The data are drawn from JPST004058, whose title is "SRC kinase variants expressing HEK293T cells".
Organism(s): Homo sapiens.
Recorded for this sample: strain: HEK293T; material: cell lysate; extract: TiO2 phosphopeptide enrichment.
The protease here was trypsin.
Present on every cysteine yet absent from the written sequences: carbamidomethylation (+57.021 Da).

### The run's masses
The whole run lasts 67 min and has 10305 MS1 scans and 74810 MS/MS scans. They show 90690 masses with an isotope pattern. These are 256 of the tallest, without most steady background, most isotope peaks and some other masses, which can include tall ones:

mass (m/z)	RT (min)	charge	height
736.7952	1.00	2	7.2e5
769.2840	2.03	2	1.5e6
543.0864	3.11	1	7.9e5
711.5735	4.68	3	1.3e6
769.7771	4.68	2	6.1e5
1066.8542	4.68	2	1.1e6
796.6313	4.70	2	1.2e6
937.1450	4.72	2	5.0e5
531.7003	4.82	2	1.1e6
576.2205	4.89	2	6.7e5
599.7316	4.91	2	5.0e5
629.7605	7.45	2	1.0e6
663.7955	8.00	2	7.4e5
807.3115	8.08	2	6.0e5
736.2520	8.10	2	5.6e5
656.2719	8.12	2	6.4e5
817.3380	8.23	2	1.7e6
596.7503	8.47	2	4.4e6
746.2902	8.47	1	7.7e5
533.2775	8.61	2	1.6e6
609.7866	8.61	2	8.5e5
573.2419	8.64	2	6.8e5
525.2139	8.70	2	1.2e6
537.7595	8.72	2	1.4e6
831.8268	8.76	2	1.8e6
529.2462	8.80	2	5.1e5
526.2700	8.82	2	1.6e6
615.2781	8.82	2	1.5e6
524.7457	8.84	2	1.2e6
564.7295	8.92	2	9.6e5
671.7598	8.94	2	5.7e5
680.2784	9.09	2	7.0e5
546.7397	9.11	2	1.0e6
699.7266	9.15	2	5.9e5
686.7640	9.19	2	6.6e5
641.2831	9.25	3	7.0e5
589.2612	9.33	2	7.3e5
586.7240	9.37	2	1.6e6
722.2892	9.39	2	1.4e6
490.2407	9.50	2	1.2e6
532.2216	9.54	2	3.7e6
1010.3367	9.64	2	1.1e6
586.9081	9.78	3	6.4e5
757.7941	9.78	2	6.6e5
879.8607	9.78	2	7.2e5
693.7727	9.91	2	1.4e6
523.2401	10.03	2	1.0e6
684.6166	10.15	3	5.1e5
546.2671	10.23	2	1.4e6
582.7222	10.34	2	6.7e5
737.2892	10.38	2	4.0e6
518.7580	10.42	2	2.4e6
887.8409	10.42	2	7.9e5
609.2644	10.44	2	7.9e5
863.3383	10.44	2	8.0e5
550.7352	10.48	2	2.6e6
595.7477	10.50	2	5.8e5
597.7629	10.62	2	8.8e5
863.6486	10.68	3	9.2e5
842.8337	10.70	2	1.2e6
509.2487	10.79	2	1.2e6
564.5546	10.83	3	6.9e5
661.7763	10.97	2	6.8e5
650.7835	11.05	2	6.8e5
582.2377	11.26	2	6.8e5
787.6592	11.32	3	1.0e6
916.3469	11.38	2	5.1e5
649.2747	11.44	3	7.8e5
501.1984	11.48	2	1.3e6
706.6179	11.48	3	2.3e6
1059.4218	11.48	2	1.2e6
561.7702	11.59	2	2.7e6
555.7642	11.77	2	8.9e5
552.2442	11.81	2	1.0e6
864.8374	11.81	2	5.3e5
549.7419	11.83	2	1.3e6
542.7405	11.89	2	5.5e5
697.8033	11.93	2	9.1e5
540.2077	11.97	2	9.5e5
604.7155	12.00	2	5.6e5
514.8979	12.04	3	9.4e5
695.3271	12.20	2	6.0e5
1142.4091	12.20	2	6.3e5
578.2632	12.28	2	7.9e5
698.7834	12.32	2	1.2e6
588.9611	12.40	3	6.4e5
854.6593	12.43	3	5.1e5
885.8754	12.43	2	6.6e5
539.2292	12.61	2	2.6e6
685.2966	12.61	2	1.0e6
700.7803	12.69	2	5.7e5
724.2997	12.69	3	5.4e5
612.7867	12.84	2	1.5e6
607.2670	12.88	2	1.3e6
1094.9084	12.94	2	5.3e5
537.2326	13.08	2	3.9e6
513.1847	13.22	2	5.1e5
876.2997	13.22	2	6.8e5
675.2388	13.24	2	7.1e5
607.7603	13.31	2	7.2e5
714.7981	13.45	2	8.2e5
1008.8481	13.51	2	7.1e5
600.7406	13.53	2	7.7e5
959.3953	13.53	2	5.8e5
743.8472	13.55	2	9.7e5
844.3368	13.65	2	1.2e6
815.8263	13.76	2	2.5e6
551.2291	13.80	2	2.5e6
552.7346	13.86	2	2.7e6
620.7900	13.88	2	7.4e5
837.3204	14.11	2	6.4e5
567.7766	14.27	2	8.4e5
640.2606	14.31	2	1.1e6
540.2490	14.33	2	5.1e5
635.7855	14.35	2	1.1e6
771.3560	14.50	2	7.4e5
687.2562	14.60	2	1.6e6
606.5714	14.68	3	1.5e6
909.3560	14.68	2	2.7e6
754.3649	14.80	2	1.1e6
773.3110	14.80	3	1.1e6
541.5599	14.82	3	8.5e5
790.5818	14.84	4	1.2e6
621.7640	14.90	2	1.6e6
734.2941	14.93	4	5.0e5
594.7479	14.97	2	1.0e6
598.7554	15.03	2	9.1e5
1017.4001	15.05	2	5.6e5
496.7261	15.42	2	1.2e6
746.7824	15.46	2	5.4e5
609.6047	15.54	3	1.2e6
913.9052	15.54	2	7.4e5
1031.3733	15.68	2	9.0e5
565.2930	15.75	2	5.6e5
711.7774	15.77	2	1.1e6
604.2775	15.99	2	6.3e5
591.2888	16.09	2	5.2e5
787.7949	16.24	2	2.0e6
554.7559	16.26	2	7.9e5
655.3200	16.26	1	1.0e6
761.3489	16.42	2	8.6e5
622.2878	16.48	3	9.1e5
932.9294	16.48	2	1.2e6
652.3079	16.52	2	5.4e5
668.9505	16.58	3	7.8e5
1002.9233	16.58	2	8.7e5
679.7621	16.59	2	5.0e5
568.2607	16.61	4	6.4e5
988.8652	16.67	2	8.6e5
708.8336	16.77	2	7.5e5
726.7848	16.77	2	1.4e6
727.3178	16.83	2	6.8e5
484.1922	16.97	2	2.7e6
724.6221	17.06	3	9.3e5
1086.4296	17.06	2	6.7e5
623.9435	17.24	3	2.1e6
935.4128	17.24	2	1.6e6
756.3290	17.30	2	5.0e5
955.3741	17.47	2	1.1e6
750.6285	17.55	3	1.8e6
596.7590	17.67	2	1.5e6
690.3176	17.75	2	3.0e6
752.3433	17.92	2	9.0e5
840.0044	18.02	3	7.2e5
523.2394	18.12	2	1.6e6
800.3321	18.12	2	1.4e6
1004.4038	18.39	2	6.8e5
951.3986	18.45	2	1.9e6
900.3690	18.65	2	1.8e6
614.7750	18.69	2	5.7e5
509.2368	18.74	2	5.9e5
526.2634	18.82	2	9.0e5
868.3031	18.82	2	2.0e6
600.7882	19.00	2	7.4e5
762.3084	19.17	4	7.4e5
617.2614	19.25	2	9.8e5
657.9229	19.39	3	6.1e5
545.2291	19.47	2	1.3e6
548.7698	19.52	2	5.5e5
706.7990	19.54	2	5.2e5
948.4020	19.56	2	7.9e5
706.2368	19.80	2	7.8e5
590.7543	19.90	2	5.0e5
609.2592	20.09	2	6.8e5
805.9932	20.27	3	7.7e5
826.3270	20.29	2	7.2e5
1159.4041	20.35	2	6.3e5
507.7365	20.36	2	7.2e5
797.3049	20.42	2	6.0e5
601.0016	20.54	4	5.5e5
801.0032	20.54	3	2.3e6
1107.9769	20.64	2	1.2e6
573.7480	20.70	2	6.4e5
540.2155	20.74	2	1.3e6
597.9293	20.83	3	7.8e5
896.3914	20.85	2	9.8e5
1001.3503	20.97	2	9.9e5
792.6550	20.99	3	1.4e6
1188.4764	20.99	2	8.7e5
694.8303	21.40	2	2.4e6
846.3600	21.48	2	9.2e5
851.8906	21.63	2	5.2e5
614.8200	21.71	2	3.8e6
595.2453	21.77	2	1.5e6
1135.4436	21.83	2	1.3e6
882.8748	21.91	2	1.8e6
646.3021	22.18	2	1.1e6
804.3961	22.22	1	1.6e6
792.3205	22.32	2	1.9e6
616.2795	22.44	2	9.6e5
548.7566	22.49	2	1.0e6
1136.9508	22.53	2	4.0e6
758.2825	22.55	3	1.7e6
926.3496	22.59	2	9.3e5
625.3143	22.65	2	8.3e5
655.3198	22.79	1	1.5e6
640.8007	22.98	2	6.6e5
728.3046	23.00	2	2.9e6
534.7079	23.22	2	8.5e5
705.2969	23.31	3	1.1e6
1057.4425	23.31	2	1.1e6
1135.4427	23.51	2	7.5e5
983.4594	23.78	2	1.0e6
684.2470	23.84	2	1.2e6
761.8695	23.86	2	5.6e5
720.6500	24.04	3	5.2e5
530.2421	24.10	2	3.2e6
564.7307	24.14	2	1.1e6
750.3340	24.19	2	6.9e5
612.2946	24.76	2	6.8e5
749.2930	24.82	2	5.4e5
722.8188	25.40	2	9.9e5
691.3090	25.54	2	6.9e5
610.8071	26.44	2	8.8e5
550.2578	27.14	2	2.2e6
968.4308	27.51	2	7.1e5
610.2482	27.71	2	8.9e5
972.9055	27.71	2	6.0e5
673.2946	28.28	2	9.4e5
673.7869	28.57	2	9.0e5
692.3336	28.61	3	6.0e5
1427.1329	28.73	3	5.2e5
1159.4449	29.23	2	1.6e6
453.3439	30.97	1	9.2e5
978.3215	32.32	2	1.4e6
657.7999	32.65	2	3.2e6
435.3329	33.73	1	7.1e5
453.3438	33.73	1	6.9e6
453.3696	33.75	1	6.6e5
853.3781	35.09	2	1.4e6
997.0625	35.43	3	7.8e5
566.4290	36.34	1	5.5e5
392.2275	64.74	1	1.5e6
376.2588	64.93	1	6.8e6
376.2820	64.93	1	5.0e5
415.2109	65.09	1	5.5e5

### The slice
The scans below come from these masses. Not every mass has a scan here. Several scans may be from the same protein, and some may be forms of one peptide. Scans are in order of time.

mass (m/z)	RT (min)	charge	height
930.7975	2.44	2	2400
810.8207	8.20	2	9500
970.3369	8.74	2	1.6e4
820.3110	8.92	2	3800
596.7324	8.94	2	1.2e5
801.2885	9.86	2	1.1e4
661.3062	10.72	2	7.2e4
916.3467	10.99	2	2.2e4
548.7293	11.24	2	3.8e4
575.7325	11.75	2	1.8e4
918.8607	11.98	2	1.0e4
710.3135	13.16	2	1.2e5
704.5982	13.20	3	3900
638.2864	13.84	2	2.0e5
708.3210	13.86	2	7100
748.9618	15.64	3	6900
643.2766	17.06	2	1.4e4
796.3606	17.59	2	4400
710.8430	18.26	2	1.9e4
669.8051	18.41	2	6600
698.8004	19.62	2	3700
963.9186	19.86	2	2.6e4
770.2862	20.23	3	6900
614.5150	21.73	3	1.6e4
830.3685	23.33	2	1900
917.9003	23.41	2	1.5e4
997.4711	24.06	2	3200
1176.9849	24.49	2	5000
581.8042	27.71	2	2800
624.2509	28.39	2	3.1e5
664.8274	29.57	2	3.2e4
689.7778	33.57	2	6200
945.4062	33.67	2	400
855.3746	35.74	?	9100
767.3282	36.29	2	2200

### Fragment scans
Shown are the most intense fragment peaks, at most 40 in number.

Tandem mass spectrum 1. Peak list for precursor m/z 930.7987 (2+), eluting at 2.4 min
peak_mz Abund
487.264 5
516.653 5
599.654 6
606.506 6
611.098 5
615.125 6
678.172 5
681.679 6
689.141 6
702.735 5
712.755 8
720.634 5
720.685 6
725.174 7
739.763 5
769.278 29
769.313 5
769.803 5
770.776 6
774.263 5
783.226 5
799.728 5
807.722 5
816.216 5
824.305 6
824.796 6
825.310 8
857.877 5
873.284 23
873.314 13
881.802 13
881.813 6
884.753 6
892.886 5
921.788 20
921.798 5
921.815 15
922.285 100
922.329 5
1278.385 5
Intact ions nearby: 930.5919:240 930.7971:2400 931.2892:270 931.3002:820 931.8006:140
Explained peaks:
487.26 → y4
769.28 → y6
881.80 → precursor-H3PO4^2+
921.79 → precursor-H2O^2+
922.29 → precursor-NH3^2+
Leading candidate: QRS(+79.97)DQDS(+79.97)DS(+79.97)DQPSR (prob. 25%)
From: RNA polymerase-associated protein CTR9 homolog (CTR9, Q6PD62), if the peptide is right

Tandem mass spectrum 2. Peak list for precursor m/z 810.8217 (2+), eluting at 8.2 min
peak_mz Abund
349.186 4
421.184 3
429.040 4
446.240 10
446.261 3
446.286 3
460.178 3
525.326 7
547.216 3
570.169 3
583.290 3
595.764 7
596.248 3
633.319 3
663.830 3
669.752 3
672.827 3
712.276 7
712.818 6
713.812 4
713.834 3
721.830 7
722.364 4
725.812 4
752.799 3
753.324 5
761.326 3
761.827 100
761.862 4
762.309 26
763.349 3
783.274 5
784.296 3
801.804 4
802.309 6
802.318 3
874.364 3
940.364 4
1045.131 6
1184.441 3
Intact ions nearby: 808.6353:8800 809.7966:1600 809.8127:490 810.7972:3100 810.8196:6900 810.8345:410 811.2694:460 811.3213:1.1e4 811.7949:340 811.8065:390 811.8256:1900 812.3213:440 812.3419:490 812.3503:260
Explained peaks:
349.19 → y3
446.24 → y4
583.29 → y5
669.75 → y14-H2O^2+
761.83 → precursor-H3PO4^2+
801.80 → precursor-H2O^2+
802.31 → precursor-NH3^2+
940.36 → b11-H3PO4
Leading candidate: TYSSSGSSGGS(+79.97)HPSSR (prob. 25%) or TYSSSGSS(+79.97)GGSHPSSR (prob. 10%) or TYS(+79.97)SSGSSGGSHPSSR (prob. 5%) or TYSSSGS(+79.97)SGGSHPSSR (prob. 5%)
Positional isomers that this scan does not fully resolve.
From: Abl interactor 2 (ABI2, Q9NYB9), if the peptide is right

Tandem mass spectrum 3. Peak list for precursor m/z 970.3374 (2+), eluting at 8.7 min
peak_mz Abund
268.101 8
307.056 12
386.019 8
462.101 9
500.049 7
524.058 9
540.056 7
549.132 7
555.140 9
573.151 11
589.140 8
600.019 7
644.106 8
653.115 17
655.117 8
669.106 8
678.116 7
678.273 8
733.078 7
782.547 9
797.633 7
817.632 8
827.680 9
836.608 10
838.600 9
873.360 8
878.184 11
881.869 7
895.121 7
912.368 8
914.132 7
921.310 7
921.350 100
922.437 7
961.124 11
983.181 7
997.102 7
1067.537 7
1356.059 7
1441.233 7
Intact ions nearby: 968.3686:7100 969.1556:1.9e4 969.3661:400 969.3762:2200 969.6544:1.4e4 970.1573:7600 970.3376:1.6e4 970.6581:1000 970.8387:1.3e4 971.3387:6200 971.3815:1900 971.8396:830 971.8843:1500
Explained peaks:
921.35 → precursor-H3PO4^2+
Leading candidate: GS(+79.97)GS(+79.97)EQEGEDEEGGERK (prob. 60%)
From: RNA polymerase-associated protein CTR9 homolog (CTR9, Q6PD62), if the peptide is right

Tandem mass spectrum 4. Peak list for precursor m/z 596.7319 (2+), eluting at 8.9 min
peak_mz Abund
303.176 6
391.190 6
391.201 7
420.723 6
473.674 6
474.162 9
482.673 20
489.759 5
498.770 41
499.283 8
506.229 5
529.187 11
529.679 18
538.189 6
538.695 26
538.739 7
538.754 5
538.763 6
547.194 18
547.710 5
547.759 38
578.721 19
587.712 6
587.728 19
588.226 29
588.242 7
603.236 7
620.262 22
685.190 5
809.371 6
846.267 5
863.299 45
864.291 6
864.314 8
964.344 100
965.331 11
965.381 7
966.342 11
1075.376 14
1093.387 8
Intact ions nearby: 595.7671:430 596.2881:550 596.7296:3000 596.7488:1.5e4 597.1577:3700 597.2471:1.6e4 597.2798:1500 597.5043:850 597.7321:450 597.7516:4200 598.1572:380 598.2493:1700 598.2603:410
Explained peaks:
391.19 → y3
473.67 → y7-H2O^2+
474.16 → y7-NH3^2+
482.67 → y7^2+
506.23 → y4
538.19 → y8-H2O^2+
547.19 → y8^2+
587.73 → precursor-H2O^2+
588.23 → precursor-NH3^2+
603.24 → y5-NH3
620.26 → y5
846.27 → y6-NH3
863.30 → y6
964.34 → y7
1075.38 → y8-H2O
1093.39 → y8
Leading candidate: VETY(+79.97)NDESR (prob. 99%)
From: Replication protein A 70 kDa DNA-binding subunit (RPA1, P27694)

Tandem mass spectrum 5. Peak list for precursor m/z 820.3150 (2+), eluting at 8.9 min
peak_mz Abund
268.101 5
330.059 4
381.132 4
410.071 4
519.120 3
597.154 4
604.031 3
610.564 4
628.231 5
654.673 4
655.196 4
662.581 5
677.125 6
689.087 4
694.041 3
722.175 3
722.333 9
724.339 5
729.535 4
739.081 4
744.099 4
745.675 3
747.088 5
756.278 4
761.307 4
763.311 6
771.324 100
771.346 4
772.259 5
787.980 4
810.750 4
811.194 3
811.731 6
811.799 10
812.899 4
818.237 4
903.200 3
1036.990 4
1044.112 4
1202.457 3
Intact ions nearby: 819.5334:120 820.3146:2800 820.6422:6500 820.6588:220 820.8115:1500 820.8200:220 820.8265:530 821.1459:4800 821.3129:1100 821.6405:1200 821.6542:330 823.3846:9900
Explained peaks:
381.13 → b3
771.32 → precursor-H3PO4^2+
811.80 → precursor-NH3^2+
1202.46 → y10
Leading candidate: RGS(+79.97)GSDQESQS(+79.97)VSR (prob. 10%) or RGS(+79.97)GSDQES(+79.97)QSVSR (prob. 10%) or RGS(+79.97)GSDQESQSVS(+79.97)R (prob. 10%) or RGSGS(+79.97)DQESQS(+79.97)VSR (prob. 5%)
Positional isomers that this scan does not fully resolve.
From: Zinc finger protein 536 (ZNF536, O15090), if the peptide is right

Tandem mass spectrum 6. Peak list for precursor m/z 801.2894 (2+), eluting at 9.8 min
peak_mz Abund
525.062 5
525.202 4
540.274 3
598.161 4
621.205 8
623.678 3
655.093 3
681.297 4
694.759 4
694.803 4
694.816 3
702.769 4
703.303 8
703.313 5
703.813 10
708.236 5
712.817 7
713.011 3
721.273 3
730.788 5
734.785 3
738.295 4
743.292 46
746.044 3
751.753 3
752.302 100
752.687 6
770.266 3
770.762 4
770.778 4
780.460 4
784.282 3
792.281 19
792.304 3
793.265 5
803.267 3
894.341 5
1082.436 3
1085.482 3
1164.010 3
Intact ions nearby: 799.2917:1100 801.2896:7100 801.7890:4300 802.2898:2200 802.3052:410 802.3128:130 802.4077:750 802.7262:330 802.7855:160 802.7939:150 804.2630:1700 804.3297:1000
Explained peaks:
621.21 → b5
708.24 → b6
752.30 → precursor-H3PO4^2+
792.28 → precursor-H2O^2+
894.34 → y8
1082.44 → y10
1085.48 → y11-H3PO4
Leading candidate: HNS(+79.97)TTSSTSS(+79.97)GGYR (prob. 25%) or HNS(+79.97)TTSSTS(+79.97)SGGYR (prob. 25%) or HNS(+79.97)TTSS(+79.97)TSSGGYR (prob. 15%) or HNS(+79.97)TTSST(+79.97)SSGGYR (prob. 10%)
Positional isomers that this scan does not fully resolve.
From: Abl interactor 1 (ABI1, Q8IZP0), if the peptide is right

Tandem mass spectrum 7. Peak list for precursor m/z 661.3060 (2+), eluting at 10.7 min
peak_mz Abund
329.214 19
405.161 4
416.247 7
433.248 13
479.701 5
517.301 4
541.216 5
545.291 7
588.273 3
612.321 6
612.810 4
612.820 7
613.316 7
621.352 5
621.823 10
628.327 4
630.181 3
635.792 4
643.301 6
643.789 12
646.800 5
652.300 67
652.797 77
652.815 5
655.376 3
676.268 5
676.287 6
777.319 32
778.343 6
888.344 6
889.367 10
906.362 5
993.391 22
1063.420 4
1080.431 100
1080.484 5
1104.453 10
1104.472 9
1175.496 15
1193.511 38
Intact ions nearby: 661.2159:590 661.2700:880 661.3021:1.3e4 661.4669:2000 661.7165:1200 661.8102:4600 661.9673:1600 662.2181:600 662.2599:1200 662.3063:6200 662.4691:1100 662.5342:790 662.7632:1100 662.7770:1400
Explained peaks:
329.21 → b3
405.16 → SSET internal
416.25 → b4
433.25 → y4
479.70 → b8-H2O^2+
517.30 → a5
545.29 → b5
612.32 → precursor-H3PO4^2+
612.82 → precursor-H3PO4^2+ M+1
628.33 → b6-H2O
652.30 → precursor-H2O^2+
652.80 → precursor-NH3^2+
676.27 → y5
777.32 → y6
888.34 → y7-H2O
889.37 → b7
906.36 → y7
993.39 → y8
1080.43 → y9
1104.45 → b9
1175.50 → b10
1193.51 → y10
Leading candidate: KLSSETY(+79.97)SQAK (prob. 99%)
From: RNA cytosine C(5)-methyltransferase NSUN2 (NSUN2, Q08J23)

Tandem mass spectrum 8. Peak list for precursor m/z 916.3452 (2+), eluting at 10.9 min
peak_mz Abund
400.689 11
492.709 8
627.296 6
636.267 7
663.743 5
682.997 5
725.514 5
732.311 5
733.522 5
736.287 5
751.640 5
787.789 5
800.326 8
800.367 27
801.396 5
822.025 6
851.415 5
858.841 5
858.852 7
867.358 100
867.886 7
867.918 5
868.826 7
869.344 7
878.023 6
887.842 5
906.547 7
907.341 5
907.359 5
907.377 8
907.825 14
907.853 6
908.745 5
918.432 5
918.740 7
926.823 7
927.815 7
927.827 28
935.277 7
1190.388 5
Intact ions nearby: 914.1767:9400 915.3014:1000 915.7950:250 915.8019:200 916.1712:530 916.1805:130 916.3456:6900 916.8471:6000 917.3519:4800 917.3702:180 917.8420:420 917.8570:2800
Explained peaks:
400.69 → y7^2+
492.71 → y9-H3PO4^2+
736.29 → y13-H3PO4^2+
800.37 → y7
867.36 → precursor-H3PO4^2+
907.34 → precursor-H2O^2+
907.83 → precursor-NH3^2+
Leading candidate: YVDEENS(+79.97)DGETSNHR (prob. 60%)
From: Protein KRI1 homolog (KRI1, Q8N9T8), if the peptide is right

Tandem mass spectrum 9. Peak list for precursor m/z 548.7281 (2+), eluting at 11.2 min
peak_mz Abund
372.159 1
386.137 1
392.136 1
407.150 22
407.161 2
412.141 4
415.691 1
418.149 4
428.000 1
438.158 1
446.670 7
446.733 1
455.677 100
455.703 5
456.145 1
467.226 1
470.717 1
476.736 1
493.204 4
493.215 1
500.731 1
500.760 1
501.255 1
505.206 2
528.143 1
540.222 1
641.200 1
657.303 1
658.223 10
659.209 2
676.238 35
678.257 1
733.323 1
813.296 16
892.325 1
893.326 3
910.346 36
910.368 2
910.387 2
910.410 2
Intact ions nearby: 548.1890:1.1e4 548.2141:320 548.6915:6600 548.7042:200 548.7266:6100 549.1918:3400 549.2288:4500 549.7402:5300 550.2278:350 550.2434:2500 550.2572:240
Explained peaks:
407.15 → y5^2+
418.15 → y2
446.67 → y6-H2O^2+
455.68 → y6^2+
493.20 → PHEE internal
505.21 → y7^2+
658.22 → y4-H2O
659.21 → y4-NH3
676.24 → y4
813.30 → y5
892.33 → y6-H2O
893.33 → y6-NH3
910.35 → y6
Leading candidate: SVPHEEY(+79.97)R (prob. 99%)
From: Myelin expression factor 2 (MYEF2, Q9P2K5)

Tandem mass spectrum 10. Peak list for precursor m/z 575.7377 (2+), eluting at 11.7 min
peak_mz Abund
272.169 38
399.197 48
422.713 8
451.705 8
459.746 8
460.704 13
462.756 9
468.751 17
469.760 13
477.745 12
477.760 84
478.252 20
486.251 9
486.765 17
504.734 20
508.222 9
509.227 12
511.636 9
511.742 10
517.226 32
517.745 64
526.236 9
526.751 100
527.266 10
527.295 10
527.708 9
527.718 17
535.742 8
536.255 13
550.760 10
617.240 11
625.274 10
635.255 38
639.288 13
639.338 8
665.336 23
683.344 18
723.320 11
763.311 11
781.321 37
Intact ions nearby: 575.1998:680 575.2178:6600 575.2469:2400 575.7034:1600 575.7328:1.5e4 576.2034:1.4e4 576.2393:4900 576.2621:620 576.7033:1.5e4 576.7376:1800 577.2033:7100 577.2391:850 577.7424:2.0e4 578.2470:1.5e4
Explained peaks:
272.17 → y2
526.75 → precursor-H3PO4^2+
527.30 → b5-H3PO4
625.27 → b5
639.29 → y5
781.32 → b7-H3PO4
Leading candidate: RS(+79.97)TSLSS(+79.97)PR (prob. 60%) or RSTS(+79.97)LSS(+79.97)PR (prob. 15%) or RST(+79.97)SLSS(+79.97)PR (prob. 15%)
Positional isomers that this scan does not fully resolve.
From: E3 ubiquitin-protein ligase Topors (TOPORS, Q9NS56)

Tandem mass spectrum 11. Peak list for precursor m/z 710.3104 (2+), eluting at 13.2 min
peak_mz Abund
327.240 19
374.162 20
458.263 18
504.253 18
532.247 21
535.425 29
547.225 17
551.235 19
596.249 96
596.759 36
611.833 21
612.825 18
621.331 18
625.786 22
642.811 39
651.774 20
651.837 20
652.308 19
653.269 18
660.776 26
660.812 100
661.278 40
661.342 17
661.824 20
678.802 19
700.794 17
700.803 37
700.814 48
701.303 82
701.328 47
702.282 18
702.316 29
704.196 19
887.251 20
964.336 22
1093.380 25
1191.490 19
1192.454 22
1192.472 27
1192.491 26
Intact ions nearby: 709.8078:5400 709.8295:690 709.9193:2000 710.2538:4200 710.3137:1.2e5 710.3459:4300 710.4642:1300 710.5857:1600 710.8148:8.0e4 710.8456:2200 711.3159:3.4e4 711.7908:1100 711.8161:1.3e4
Relative to scan 4, the neutral mass is about 227.16 Da heavier. Shared peaks include that scan's y7 and y8. Moved by the same mass, divided by the ion's charge: that scan's y8^2+ to 660.78 (y10^2+ here).
Explained peaks:
327.24 → b3
374.16 → y3-NH3
458.26 → KVET internal
651.77 → y10-H2O^2+
660.78 → y10^2+
661.28 → y10^2+ M+1
701.30 → precursor-H2O^2+
964.34 → y7
1093.38 → y8
1192.45 → y9
Leading candidate: VKVETY(+79.97)NDESR (prob. 90%)
From: Replication protein A 70 kDa DNA-binding subunit (RPA1, P27694)

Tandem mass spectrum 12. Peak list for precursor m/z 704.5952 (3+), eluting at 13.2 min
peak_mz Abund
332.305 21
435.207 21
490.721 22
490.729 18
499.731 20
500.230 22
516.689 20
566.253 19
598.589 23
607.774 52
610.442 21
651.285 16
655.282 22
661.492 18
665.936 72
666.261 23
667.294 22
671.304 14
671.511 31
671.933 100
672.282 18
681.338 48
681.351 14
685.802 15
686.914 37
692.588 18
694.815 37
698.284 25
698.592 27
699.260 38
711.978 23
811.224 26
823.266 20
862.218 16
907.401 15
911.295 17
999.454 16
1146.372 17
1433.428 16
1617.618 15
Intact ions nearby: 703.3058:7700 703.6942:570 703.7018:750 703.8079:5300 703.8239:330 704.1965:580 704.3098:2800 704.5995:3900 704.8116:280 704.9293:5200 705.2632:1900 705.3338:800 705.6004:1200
Explained peaks:
435.21 → b9^2+
490.73 → b10-H2O^2+
499.73 → b10^2+
500.23 → b10^2+ M+1
607.77 → b12^2+
651.29 → b13^2+
671.93 → precursor-H3PO4^3+
681.34 → b7
685.80 → b14-H3PO4^2+
698.59 → precursor-H2O^3+
Leading candidate: RGGHSSVSTESESS(+79.97)SFHS(+79.97)S (prob. 30%) or RGGHSSVSTESESS(+79.97)S(+79.97)FHSS (prob. 20%) or RGGHSSVSTESESSS(+79.97)FHS(+79.97)S (prob. 20%)
Positional isomers that this scan does not fully resolve.
From: C-X-C chemokine receptor type 4 (CXCR4, P61073), if the peptide is right

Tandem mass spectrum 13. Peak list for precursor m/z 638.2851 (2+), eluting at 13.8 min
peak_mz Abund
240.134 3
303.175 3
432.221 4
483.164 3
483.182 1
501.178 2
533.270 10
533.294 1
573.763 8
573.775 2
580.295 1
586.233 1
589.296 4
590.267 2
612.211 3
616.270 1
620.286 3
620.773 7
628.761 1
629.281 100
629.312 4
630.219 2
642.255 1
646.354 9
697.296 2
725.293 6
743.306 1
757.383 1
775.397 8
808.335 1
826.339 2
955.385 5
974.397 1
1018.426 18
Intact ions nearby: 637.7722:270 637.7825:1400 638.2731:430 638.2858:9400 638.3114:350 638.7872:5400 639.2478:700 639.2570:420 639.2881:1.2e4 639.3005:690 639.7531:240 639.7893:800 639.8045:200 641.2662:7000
Explained peaks:
240.13 → b2-H2O
303.18 → y2
432.22 → y3
483.16 → b3-H2O
501.18 → b3
533.27 → y4
573.76 → y8^2+
589.30 → precursor-H3PO4^2+
612.21 → b4-H2O
629.28 → precursor-H2O^2+
630.22 → b4
646.35 → y5
725.29 → b5-H2O
743.31 → b5
757.38 → y6-H2O
775.40 → y6
826.34 → b6-H2O
955.39 → b7-H2O
1018.43 → y7
Leading candidate: EKY(+79.97)EITEQR (prob. 99%)
From: Large ribosomal subunit protein eL6 (RPL6, Q02878)

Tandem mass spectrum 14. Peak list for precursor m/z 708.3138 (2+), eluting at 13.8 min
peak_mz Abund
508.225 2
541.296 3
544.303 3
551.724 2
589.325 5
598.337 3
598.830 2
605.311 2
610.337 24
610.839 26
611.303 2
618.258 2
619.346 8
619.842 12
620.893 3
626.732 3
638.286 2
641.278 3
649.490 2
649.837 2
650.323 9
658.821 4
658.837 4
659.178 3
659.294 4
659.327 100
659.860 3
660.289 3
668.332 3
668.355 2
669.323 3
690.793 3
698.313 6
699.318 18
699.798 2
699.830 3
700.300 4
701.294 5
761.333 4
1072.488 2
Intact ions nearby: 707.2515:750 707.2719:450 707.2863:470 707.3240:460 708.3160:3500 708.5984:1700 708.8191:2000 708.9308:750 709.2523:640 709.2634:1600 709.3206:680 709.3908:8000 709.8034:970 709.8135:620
Explained peaks:
508.23 → b4
659.33 → precursor-H3PO4^2+
699.32 → precursor-H2O^2+
699.80 → precursor-NH3^2+
761.33 → b7-H3PO4
Leading candidate: ARS(+79.97)LPSS(+79.97)PERR (prob. 35%) or ARSLPS(+79.97)S(+79.97)PERR (prob. 10%) or ARS(+79.97)LPS(+79.97)SPERR (prob. 10%)
Positional isomers that this scan does not fully resolve.
From: Protein phosphatase 1 regulatory subunit 3D (PPP1R3D, O95685), if the peptide is right

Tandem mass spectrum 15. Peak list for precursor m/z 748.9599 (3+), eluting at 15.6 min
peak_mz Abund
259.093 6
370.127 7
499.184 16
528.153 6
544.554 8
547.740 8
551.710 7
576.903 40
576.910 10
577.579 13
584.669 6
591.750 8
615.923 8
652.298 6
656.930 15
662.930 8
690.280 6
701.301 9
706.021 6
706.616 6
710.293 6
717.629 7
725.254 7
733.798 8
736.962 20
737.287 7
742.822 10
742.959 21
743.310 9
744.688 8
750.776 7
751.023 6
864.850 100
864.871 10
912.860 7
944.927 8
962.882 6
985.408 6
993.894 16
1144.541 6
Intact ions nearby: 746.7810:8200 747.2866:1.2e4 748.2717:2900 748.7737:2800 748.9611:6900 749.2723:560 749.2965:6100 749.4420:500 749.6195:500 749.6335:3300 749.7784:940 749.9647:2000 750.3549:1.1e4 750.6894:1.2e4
Explained peaks:
259.09 → b2
370.13 → b3-H2O
547.74 → y8^2+
662.93 → y16^3+
733.80 → y12-H2O^2+
742.96 → precursor-H2O^3+
864.85 → y14^2+
993.89 → y16^2+
Leading candidate: EEEEPM(+15.99)DTSSVTHTEHY(+79.97)K (prob. 45%) or EEEEPM(+15.99)DTSSVTHT(+79.97)EHYK (prob. 5%) or EEEEPM(+15.99)DTSSVT(+79.97)HTEHYK (prob. 5%)
Positional isomers that this scan does not fully resolve.
From: Heterogeneous nuclear ribonucleoprotein R (HNRNPR, O43390), if the peptide is right

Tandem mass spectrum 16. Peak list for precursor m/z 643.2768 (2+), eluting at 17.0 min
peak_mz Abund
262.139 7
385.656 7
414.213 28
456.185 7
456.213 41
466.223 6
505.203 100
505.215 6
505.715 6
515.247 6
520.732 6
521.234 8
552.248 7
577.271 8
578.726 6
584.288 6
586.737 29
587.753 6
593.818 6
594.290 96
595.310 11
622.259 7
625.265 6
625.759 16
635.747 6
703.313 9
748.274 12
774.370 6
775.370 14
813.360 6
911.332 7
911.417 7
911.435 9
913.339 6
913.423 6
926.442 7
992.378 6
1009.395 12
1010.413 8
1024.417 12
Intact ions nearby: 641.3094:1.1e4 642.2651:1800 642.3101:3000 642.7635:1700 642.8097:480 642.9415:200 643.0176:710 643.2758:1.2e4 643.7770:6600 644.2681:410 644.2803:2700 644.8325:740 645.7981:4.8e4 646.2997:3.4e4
Explained peaks:
262.14 → y2
414.21 → b3
456.21 → y8-H3PO4^2+
505.20 → y8^2+
521.23 → b9-H3PO4^2+
586.74 → y9^2+
594.29 → precursor-H3PO4^2+
774.37 → y7-H3PO4
813.36 → b7-H3PO4
911.33 → b7
911.42 → y8-H3PO4
926.44 → b8-H3PO4
992.38 → y8-NH3
1009.40 → y8
1024.42 → b8
Leading candidate: LYHDS(+79.97)TNIDK (prob. 80%) or LYHDST(+79.97)NIDK (prob. 20%)
Positional isomers that this scan does not fully resolve.
From: Rho GTPase-activating protein 5 (ARHGAP5, Q13017)

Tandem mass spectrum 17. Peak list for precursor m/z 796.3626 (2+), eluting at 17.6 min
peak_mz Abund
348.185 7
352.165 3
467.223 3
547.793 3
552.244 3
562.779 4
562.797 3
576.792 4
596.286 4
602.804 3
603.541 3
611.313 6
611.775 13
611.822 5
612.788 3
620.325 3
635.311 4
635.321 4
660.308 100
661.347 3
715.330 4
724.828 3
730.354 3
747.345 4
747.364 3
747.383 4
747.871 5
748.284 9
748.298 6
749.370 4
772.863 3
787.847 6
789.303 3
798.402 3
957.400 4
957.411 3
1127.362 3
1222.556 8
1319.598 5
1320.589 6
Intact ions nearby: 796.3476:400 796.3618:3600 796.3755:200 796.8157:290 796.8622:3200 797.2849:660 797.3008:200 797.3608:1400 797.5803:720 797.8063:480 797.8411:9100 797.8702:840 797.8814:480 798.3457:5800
Explained peaks:
352.17 → b4-H2O
467.22 → b5
611.31 → y12-H3PO4^2+
611.78 → y11^2+
635.31 → b7
660.31 → y12^2+
715.33 → y13-H2O^2+
747.36 → precursor-H3PO4^2+
747.87 → precursor-H3PO4^2+ M+1
787.85 → precursor-NH3^2+
957.40 → y8
1222.56 → y11
1319.60 → y12
Leading candidate: GSQPPPAAES(+79.97)QSSLR (prob. 35%) or GSQPPPAAESQSS(+79.97)LR (prob. 30%) or GSQPPPAAESQS(+79.97)SLR (prob. 25%)
Positional isomers that this scan does not fully resolve.
From: Band 4.1-like protein 2 (EPB41L2, O43491)

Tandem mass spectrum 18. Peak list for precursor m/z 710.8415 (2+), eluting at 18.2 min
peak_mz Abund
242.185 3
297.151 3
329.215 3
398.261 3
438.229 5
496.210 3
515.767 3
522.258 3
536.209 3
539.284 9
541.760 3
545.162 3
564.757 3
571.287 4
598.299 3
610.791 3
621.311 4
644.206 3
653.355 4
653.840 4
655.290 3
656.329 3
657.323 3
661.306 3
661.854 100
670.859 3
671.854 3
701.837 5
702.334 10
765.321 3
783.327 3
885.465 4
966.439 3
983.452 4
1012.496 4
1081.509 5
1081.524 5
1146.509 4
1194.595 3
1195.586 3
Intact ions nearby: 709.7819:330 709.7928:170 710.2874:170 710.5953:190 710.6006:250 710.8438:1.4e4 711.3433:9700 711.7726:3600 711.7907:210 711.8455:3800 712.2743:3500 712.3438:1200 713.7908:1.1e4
Explained peaks:
242.19 → b2
438.23 → y3
496.21 → b4
522.26 → y4-NH3
536.21 → b5-NH3
539.28 → y4
564.76 → b10-H2O^2+
661.85 → precursor-H3PO4^2+
701.84 → precursor-H2O^2+
702.33 → precursor-NH3^2+
765.32 → b7-H2O
783.33 → b7
885.47 → b9-H3PO4
983.45 → b9
1012.50 → y9
1081.51 → y10-H3PO4
1146.51 → b10
1194.60 → y11-H3PO4
Leading candidate: KLS(+79.97)SGETVTYQK (prob. 50%) or KLSS(+79.97)GETVTYQK (prob. 45%)
Positional isomers that this scan does not fully resolve.
From: Ubiquitin carboxyl-terminal hydrolase 45 (USP45, Q70EL2)

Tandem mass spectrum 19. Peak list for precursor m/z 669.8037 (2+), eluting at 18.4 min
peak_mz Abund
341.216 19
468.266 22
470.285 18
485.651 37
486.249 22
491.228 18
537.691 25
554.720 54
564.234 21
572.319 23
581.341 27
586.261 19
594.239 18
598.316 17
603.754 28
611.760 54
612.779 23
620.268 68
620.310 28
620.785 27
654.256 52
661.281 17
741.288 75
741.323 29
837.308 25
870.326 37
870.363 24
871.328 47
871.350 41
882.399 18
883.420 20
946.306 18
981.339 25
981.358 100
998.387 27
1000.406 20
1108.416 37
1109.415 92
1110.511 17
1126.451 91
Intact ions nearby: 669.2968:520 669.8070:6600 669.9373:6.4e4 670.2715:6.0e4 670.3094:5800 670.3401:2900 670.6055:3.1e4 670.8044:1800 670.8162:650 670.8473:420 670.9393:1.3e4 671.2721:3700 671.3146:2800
Explained peaks:
341.22 → b3
554.72 → y8-H2O^2+
598.32 → b5
611.76 → y9-NH3^2+
620.27 → y9^2+
654.26 → y4
661.28 → precursor-NH3^2+
741.29 → y5
870.33 → y6
981.36 → y7-NH3
998.39 → y7
1108.42 → y8-H2O
1109.42 → y8-NH3
1126.45 → y8
Leading candidate: VIQQESY(+79.97)TYK (prob. 65%) or VIQQESYTY(+79.97)K (prob. 30%)
Positional isomers that this scan does not fully resolve.
From: Eukaryotic translation initiation factor 3 subunit E (EIF3E, P60228)

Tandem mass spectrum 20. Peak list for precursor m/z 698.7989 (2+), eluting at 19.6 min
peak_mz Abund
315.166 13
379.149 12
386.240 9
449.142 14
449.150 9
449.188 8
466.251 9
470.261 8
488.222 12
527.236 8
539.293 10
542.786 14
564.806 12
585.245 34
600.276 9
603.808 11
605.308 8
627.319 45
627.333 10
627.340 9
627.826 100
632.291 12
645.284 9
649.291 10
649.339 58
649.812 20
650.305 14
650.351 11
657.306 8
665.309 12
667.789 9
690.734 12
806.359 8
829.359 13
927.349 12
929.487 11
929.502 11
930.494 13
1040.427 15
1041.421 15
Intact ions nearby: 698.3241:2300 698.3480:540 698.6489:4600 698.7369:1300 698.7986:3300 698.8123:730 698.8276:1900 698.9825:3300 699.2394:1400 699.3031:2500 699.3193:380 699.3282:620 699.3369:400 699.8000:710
Explained peaks:
470.26 → b4
539.29 → b5-H3PO4
600.28 → y10-H3PO4^2+
645.28 → y5-H2O
649.81 → precursor-H3PO4^2+
829.36 → y7-H3PO4
927.35 → y7
1040.43 → y8
Leading candidate: VEQLS(+79.97)PEEEEK (prob. 90%)
From: Protein c-Fos (FOS, P01100)

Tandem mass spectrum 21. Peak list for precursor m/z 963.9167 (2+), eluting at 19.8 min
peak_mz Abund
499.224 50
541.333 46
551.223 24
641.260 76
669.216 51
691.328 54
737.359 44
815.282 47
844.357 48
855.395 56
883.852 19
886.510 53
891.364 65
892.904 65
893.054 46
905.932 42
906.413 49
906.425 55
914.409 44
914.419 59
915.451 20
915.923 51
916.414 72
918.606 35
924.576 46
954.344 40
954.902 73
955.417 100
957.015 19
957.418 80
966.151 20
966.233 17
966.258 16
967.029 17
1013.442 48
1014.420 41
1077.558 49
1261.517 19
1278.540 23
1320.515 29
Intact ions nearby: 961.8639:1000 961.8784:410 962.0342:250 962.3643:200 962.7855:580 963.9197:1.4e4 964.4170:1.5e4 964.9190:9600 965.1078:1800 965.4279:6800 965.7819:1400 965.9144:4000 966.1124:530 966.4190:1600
Explained peaks:
641.26 → y5
914.41 → b8
915.45 → y9-H3PO4
954.90 → precursor-H2O^2+
955.42 → precursor-NH3^2+
1261.52 → y11-NH3
1278.54 → y11
Leading candidate: NSNFSVQHPSSTS(+79.97)PTEK (prob. 20%) or NSNFSVQHPS(+79.97)STSPTEK (prob. 15%) or NSNFSVQHPSS(+79.97)TSPTEK (prob. 10%) or NSNFSVQHPSSTSPT(+79.97)EK (prob. 5%)
Positional isomers that this scan does not fully resolve.
From: DNA excision repair protein ERCC-6 (ERCC6, Q03468), if the peptide is right

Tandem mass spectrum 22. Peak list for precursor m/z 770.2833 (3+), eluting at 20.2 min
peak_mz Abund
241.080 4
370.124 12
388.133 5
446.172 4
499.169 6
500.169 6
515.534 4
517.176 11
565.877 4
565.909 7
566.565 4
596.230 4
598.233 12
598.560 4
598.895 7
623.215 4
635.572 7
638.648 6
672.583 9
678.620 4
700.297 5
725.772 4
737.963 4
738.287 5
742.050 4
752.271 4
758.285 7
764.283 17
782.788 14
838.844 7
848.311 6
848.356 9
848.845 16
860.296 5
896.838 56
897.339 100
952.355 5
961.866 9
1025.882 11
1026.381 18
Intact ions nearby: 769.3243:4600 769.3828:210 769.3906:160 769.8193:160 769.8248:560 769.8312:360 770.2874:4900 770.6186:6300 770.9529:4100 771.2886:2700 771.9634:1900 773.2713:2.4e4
Explained peaks:
241.08 → b2-H2O
370.12 → b3-H2O
388.13 → b3
499.17 → b4-H2O
517.18 → b4
596.23 → b5-H2O
764.28 → precursor-H2O^3+
782.79 → y12^2+
848.31 → y13^2+
860.30 → b7
896.84 → y14^2+
897.34 → y14^2+ M+1
952.36 → y15-H2O^2+
1025.88 → y16^2+
1026.38 → y16^2+ M+1
Leading candidate: EEEEPMDTSSVTHT(+79.97)EHY(+79.97)K (prob. 15%) or EEEEPMDTSSVT(+79.97)HTEHY(+79.97)K (prob. 10%) or EEEEPMDTSS(+79.97)VTHTEHY(+79.97)K (prob. 10%) or EEEEPMDTSS(+79.97)VTHT(+79.97)EHYK (prob. 5%)
Positional isomers that this scan does not fully resolve.
From: Heterogeneous nuclear ribonucleoprotein R (HNRNPR, O43390), if the peptide is right

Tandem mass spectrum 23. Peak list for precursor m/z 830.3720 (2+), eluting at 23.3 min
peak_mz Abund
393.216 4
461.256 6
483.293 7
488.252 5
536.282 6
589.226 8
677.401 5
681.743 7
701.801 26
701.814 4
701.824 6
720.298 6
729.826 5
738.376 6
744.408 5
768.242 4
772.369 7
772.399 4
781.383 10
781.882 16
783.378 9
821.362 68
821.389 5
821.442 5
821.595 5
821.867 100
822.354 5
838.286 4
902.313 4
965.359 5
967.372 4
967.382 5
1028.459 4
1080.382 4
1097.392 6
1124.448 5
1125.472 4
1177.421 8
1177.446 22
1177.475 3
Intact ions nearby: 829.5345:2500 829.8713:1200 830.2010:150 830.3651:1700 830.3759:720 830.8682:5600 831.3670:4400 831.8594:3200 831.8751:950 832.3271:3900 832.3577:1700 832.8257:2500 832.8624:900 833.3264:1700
Explained peaks:
483.29 → b4
589.23 → y9^2+
701.80 → y11^2+
781.38 → precursor-H3PO4^2+
781.88 → precursor-H3PO4^2+ M+1
821.36 → precursor-H2O^2+
821.87 → precursor-NH3^2+
965.36 → y7
1080.38 → y8
1124.45 → b9
1177.45 → y9
Leading candidate: EKPKPDAY(+79.97)DMMVR (prob. 90%)
From: Nucleolar protein 14 (NOP14, P78316)

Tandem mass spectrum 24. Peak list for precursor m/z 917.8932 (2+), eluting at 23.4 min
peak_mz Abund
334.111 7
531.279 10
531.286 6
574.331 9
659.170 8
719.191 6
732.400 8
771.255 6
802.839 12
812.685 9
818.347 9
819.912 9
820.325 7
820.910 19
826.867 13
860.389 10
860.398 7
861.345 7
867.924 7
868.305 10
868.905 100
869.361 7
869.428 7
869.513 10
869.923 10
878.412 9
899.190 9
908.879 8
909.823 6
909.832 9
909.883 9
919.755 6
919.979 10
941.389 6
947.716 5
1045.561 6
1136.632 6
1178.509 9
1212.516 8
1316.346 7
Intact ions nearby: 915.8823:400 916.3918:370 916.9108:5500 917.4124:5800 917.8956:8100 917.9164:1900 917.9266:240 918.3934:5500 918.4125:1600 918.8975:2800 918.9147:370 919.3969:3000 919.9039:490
Explained peaks:
531.29 → y4
861.35 → y14^2+
868.91 → precursor-H3PO4^2+
908.88 → precursor-H2O^2+
1212.52 → y10
Leading candidate: LRS(+79.97)ADSENALS(+79.97)VQER (prob. 30%) or LRSADS(+79.97)ENALS(+79.97)VQER (prob. 15%) or LRS(+79.97)ADS(+79.97)ENALSVQER (prob. 10%)
Positional isomers that this scan does not fully resolve.
From: Mitogen-activated protein kinase kinase kinase 3 (MAP3K3, Q99759), if the peptide is right

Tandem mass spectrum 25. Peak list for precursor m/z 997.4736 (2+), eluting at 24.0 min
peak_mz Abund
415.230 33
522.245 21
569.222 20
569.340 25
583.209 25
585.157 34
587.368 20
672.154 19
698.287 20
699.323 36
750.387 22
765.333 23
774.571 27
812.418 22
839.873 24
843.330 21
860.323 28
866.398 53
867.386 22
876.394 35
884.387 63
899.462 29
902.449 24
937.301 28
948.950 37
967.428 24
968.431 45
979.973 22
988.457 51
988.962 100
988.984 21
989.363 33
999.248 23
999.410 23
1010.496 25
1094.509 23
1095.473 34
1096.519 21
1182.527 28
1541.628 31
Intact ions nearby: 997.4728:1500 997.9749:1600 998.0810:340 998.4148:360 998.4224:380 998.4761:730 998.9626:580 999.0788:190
Explained peaks:
569.34 → b5
765.33 → y7
812.42 → b7
866.40 → y8
884.39 → y16^2+
899.46 → b8
967.43 → y9
988.46 → precursor-H2O^2+
988.96 → precursor-NH3^2+
1010.50 → b9-NH3
1095.47 → y10
1182.53 → y11
Leading candidate: IINLDNESQTTSSSNNEK (prob. 90%)
From: WD repeat-containing protein 48 (WDR48, Q8TAF3)

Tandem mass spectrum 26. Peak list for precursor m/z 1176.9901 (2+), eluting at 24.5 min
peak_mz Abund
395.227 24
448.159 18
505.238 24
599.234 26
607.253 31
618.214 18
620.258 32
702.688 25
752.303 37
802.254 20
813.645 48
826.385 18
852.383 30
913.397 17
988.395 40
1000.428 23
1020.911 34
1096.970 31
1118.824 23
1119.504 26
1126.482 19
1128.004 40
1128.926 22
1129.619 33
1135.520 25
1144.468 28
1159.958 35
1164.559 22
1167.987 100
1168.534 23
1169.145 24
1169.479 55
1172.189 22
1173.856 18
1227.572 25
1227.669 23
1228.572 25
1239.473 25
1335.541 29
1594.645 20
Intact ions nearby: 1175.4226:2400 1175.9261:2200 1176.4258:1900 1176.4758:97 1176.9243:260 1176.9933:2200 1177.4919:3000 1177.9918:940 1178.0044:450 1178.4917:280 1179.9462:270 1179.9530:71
Explained peaks:
505.24 → y4
618.21 → b6-NH3
802.25 → b7
826.39 → y7
913.40 → y8
1000.43 → y9
1096.97 → y20^2+
1128.00 → precursor-H3PO4^2+
1167.99 → precursor-H2O^2+
1227.57 → y11
1228.57 → y11 M+1
1335.54 → b12-H2O
Leading candidate: CGTQTSS(+79.97)PQVLNSSASYSENR (prob. 55%) or CGTQTS(+79.97)SPQVLNSSASYSENR (prob. 20%) or CGTQT(+79.97)SSPQVLNSSASYSENR (prob. 10%)
Positional isomers that this scan does not fully resolve.
From: Zinc finger and BTB domain-containing protein 44 (ZBTB44, Q8NCP5)

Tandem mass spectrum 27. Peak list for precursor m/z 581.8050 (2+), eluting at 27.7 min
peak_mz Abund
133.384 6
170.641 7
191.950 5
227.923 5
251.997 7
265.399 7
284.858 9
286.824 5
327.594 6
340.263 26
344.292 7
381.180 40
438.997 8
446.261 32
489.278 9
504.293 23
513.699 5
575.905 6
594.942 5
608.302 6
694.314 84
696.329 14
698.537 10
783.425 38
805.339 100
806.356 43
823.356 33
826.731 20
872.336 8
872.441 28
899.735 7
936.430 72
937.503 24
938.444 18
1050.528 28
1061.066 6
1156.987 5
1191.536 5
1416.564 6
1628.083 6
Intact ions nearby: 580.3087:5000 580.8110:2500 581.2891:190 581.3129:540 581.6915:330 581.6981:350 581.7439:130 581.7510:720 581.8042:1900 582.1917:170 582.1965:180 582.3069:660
Explained peaks:
340.26 → b3
805.34 → y7-H2O
823.36 → y7
936.43 → y8
Leading candidate: LLLS(+79.97)NPQAAR (prob. 60%)
From: Dynein regulatory complex protein 10 (IQCD, Q96DY2), if the peptide is right

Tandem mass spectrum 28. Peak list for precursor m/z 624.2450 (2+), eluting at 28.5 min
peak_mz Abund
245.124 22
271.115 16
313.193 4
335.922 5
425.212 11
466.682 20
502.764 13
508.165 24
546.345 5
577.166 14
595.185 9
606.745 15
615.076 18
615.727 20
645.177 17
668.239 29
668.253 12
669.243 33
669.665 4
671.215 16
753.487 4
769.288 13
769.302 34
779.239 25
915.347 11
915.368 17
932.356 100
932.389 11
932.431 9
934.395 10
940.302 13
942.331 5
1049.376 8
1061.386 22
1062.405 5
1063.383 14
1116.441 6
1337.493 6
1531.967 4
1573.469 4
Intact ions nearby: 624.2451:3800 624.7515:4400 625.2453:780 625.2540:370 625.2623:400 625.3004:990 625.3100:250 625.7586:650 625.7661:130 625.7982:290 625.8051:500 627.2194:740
Explained peaks:
245.12 → y2-NH3
425.21 → y3
466.68 → y6^2+
615.73 → precursor-NH3^2+
668.24 → y4
769.29 → y5
932.36 → y6
1061.39 → y7
Leading candidate: WEYTY(+79.97)YSR (prob. 95%)
From: E3 ubiquitin-protein ligase Topors (TOPORS, Q9NS56)

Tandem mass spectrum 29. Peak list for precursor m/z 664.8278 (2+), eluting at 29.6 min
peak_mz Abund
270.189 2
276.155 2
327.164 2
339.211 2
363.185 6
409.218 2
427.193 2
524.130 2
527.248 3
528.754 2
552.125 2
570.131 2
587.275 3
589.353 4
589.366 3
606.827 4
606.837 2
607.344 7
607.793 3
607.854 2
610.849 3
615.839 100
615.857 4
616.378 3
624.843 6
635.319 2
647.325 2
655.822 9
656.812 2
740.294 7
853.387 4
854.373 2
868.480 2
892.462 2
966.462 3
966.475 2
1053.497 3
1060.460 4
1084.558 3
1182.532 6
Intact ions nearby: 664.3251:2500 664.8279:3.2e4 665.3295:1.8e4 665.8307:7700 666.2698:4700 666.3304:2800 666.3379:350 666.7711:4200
Explained peaks:
270.19 → b2
276.16 → y2
339.21 → b3-H3PO4
363.19 → y3
427.19 → b7^2+
527.25 → b9^2+
589.35 → y5
615.84 → precursor-H3PO4^2+
655.82 → precursor-H2O^2+
740.29 → b6
853.39 → b7
868.48 → b8-H3PO4
892.46 → y8
966.46 → b8
1053.50 → b9
1084.56 → b10-H3PO4
1182.53 → b10
Leading candidate: RIS(+79.97)TSDILSEK (prob. 95%)
From: Zinc finger C3H1 domain-containing protein (ZFC3H1, O60293)

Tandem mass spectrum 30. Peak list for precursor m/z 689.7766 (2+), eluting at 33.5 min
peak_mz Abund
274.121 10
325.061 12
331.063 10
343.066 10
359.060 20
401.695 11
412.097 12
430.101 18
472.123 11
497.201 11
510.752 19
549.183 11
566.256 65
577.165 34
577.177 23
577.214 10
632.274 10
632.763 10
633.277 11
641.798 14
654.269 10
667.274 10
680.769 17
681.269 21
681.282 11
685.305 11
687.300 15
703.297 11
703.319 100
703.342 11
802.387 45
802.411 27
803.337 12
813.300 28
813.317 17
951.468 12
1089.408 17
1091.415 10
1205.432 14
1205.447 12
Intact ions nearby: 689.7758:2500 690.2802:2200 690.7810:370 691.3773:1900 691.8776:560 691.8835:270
Explained peaks:
331.06 → a2
359.06 → b2
401.70 → y6^2+
412.10 → b3-H2O
430.10 → b3
510.75 → y8^2+
566.26 → y4
577.17 → b4
632.27 → y9^2+
680.77 → precursor-H2O^2+
681.27 → precursor-NH3^2+
685.31 → y5-H2O
703.32 → y5
802.39 → y6
813.30 → b6
1089.41 → b8
Leading candidate: DY(+79.97)AFVHFEDR (prob. 99%)
From: Heterogeneous nuclear ribonucleoprotein R (HNRNPR, O43390)

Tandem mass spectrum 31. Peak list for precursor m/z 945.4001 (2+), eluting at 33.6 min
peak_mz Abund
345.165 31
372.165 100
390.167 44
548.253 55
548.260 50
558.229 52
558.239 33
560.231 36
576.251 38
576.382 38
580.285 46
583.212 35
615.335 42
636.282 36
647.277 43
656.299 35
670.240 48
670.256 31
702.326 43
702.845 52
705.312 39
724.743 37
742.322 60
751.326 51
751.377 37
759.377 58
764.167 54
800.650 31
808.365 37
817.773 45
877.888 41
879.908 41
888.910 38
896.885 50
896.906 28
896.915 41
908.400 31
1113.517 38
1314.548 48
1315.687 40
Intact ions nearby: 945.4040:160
Explained peaks:
390.17 → b3
548.25 → a4
558.24 → b4-H2O
576.25 → b4
580.29 → y12-H3PO4^2+
583.21 → y5
656.30 → b6-CH4SO
670.24 → y6
1314.55 → y13
Leading candidate: EM(+15.99)LWGSSTQLASDGS(+79.97)PK (prob. 75%) or EM(+15.99)LWGSSTQLAS(+79.97)DGSPK (prob. 10%)
Positional isomers that this scan does not fully resolve.
From: Dedicator of cytokinesis protein 11 (DOCK11, Q5JSL3)

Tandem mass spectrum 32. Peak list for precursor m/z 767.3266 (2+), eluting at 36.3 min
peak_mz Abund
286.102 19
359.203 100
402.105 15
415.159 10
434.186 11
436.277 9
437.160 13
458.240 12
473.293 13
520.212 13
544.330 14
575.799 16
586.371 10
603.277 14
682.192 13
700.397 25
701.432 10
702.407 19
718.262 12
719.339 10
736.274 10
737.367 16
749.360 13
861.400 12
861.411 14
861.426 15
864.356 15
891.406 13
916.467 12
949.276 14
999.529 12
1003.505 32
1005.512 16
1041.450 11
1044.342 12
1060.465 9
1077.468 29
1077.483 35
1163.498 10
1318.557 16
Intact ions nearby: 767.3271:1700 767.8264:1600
Explained peaks:
286.10 → b3-H3PO4
359.20 → y3
402.11 → S(+79.97)FS internal
520.21 → b5-H3PO4
575.80 → y10^2+
700.40 → y6
736.27 → b7-H3PO4
916.47 → y8
949.28 → b8
1003.51 → y9
1044.34 → b9-H2O
1077.47 → b10-H3PO4
Leading candidate: SES(+79.97)FSSEDLIPSR (prob. 50%) or S(+79.97)ESFSSEDLIPSR (prob. 50%)
Positional isomers that this scan does not fully resolve.
From: Protein Daple (CCDC88C, Q9P219)

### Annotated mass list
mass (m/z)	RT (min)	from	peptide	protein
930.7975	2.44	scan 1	QRS(+79.97)DQDS(+79.97)DS(+79.97)DQPSR (only a guess)	CTR9, if the peptide is right
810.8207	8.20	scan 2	TYSSSGSSGGS(+79.97)HPSSR (only a guess)	ABI2, if the peptide is right
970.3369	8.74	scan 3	GS(+79.97)GS(+79.97)EQEGEDEEGGERK (uncertain)	CTR9, if the peptide is right
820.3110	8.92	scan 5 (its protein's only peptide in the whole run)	RGS(+79.97)GSDQESQS(+79.97)VSR (only a guess)	ZNF536, if the peptide is right (rests on one peptide)
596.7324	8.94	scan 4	VETY(+79.97)NDESR	RPA1
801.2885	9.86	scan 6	HNS(+79.97)TTSSTSS(+79.97)GGYR (only a guess)	ABI1, if the peptide is right
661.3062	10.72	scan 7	KLSSETY(+79.97)SQAK	NSUN2
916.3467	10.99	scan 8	YVDEENS(+79.97)DGETSNHR (uncertain)	KRI1, if the peptide is right
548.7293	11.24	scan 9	SVPHEEY(+79.97)R	MYEF2
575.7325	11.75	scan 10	RS(+79.97)TSLSS(+79.97)PR (site uncertain)	TOPORS
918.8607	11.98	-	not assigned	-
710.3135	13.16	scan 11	VKVETY(+79.97)NDESR	RPA1
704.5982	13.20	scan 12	RGGHSSVSTESESS(+79.97)SFHS(+79.97)S (only a guess)	CXCR4, if the peptide is right
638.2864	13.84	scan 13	EKY(+79.97)EITEQR	RPL6
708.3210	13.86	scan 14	ARS(+79.97)LPSS(+79.97)PERR (only a guess)	PPP1R3D, if the peptide is right
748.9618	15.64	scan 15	EEEEPM(+15.99)DTSSVTHTEHY(+79.97)K (only a guess)	HNRNPR, if the peptide is right
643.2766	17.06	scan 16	LYHDS(+79.97)TNIDK (site uncertain)	ARHGAP5
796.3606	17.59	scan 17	GSQPPPAAES(+79.97)QSSLR (site uncertain)	EPB41L2
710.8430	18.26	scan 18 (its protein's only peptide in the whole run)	KLS(+79.97)SGETVTYQK (site uncertain)	USP45 (rests on one peptide)
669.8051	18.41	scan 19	VIQQESY(+79.97)TYK (site uncertain)	EIF3E
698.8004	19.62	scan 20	VEQLS(+79.97)PEEEEK	FOS
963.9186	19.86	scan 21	NSNFSVQHPSSTS(+79.97)PTEK (only a guess)	ERCC6, if the peptide is right
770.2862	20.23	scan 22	EEEEPMDTSSVTHT(+79.97)EHY(+79.97)K (only a guess)	HNRNPR, if the peptide is right
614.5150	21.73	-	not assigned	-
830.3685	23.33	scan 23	EKPKPDAY(+79.97)DMMVR	NOP14
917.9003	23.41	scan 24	LRS(+79.97)ADSENALS(+79.97)VQER (only a guess)	MAP3K3, if the peptide is right
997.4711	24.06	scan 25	IINLDNESQTTSSSNNEK	WDR48
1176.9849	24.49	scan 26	CGTQTSS(+79.97)PQVLNSSASYSENR (site uncertain)	ZBTB44
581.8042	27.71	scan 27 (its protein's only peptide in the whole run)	LLLS(+79.97)NPQAAR (uncertain)	IQCD, if the peptide is right (rests on one peptide)
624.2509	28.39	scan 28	WEYTY(+79.97)YSR	TOPORS
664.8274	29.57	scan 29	RIS(+79.97)TSDILSEK	ZFC3H1
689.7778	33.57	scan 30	DY(+79.97)AFVHFEDR	HNRNPR
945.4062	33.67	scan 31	EM(+15.99)LWGSSTQLASDGS(+79.97)PK (site uncertain)	DOCK11
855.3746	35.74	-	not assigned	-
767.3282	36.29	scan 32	SES(+79.97)FSSEDLIPSR (site uncertain)	CCDC88C

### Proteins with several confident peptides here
- Scans 4 and 11: 2 peptides of Replication protein A 70 kDa DNA-binding subunit (RPA1, P27694). These scans cover residues 576-586 of its 616 residues.
- Scans 10 and 28: 2 peptides of E3 ubiquitin-protein ligase Topors (TOPORS, Q9NS56). These scans cover residues 564-572 and 702-709 of its 1045 residues.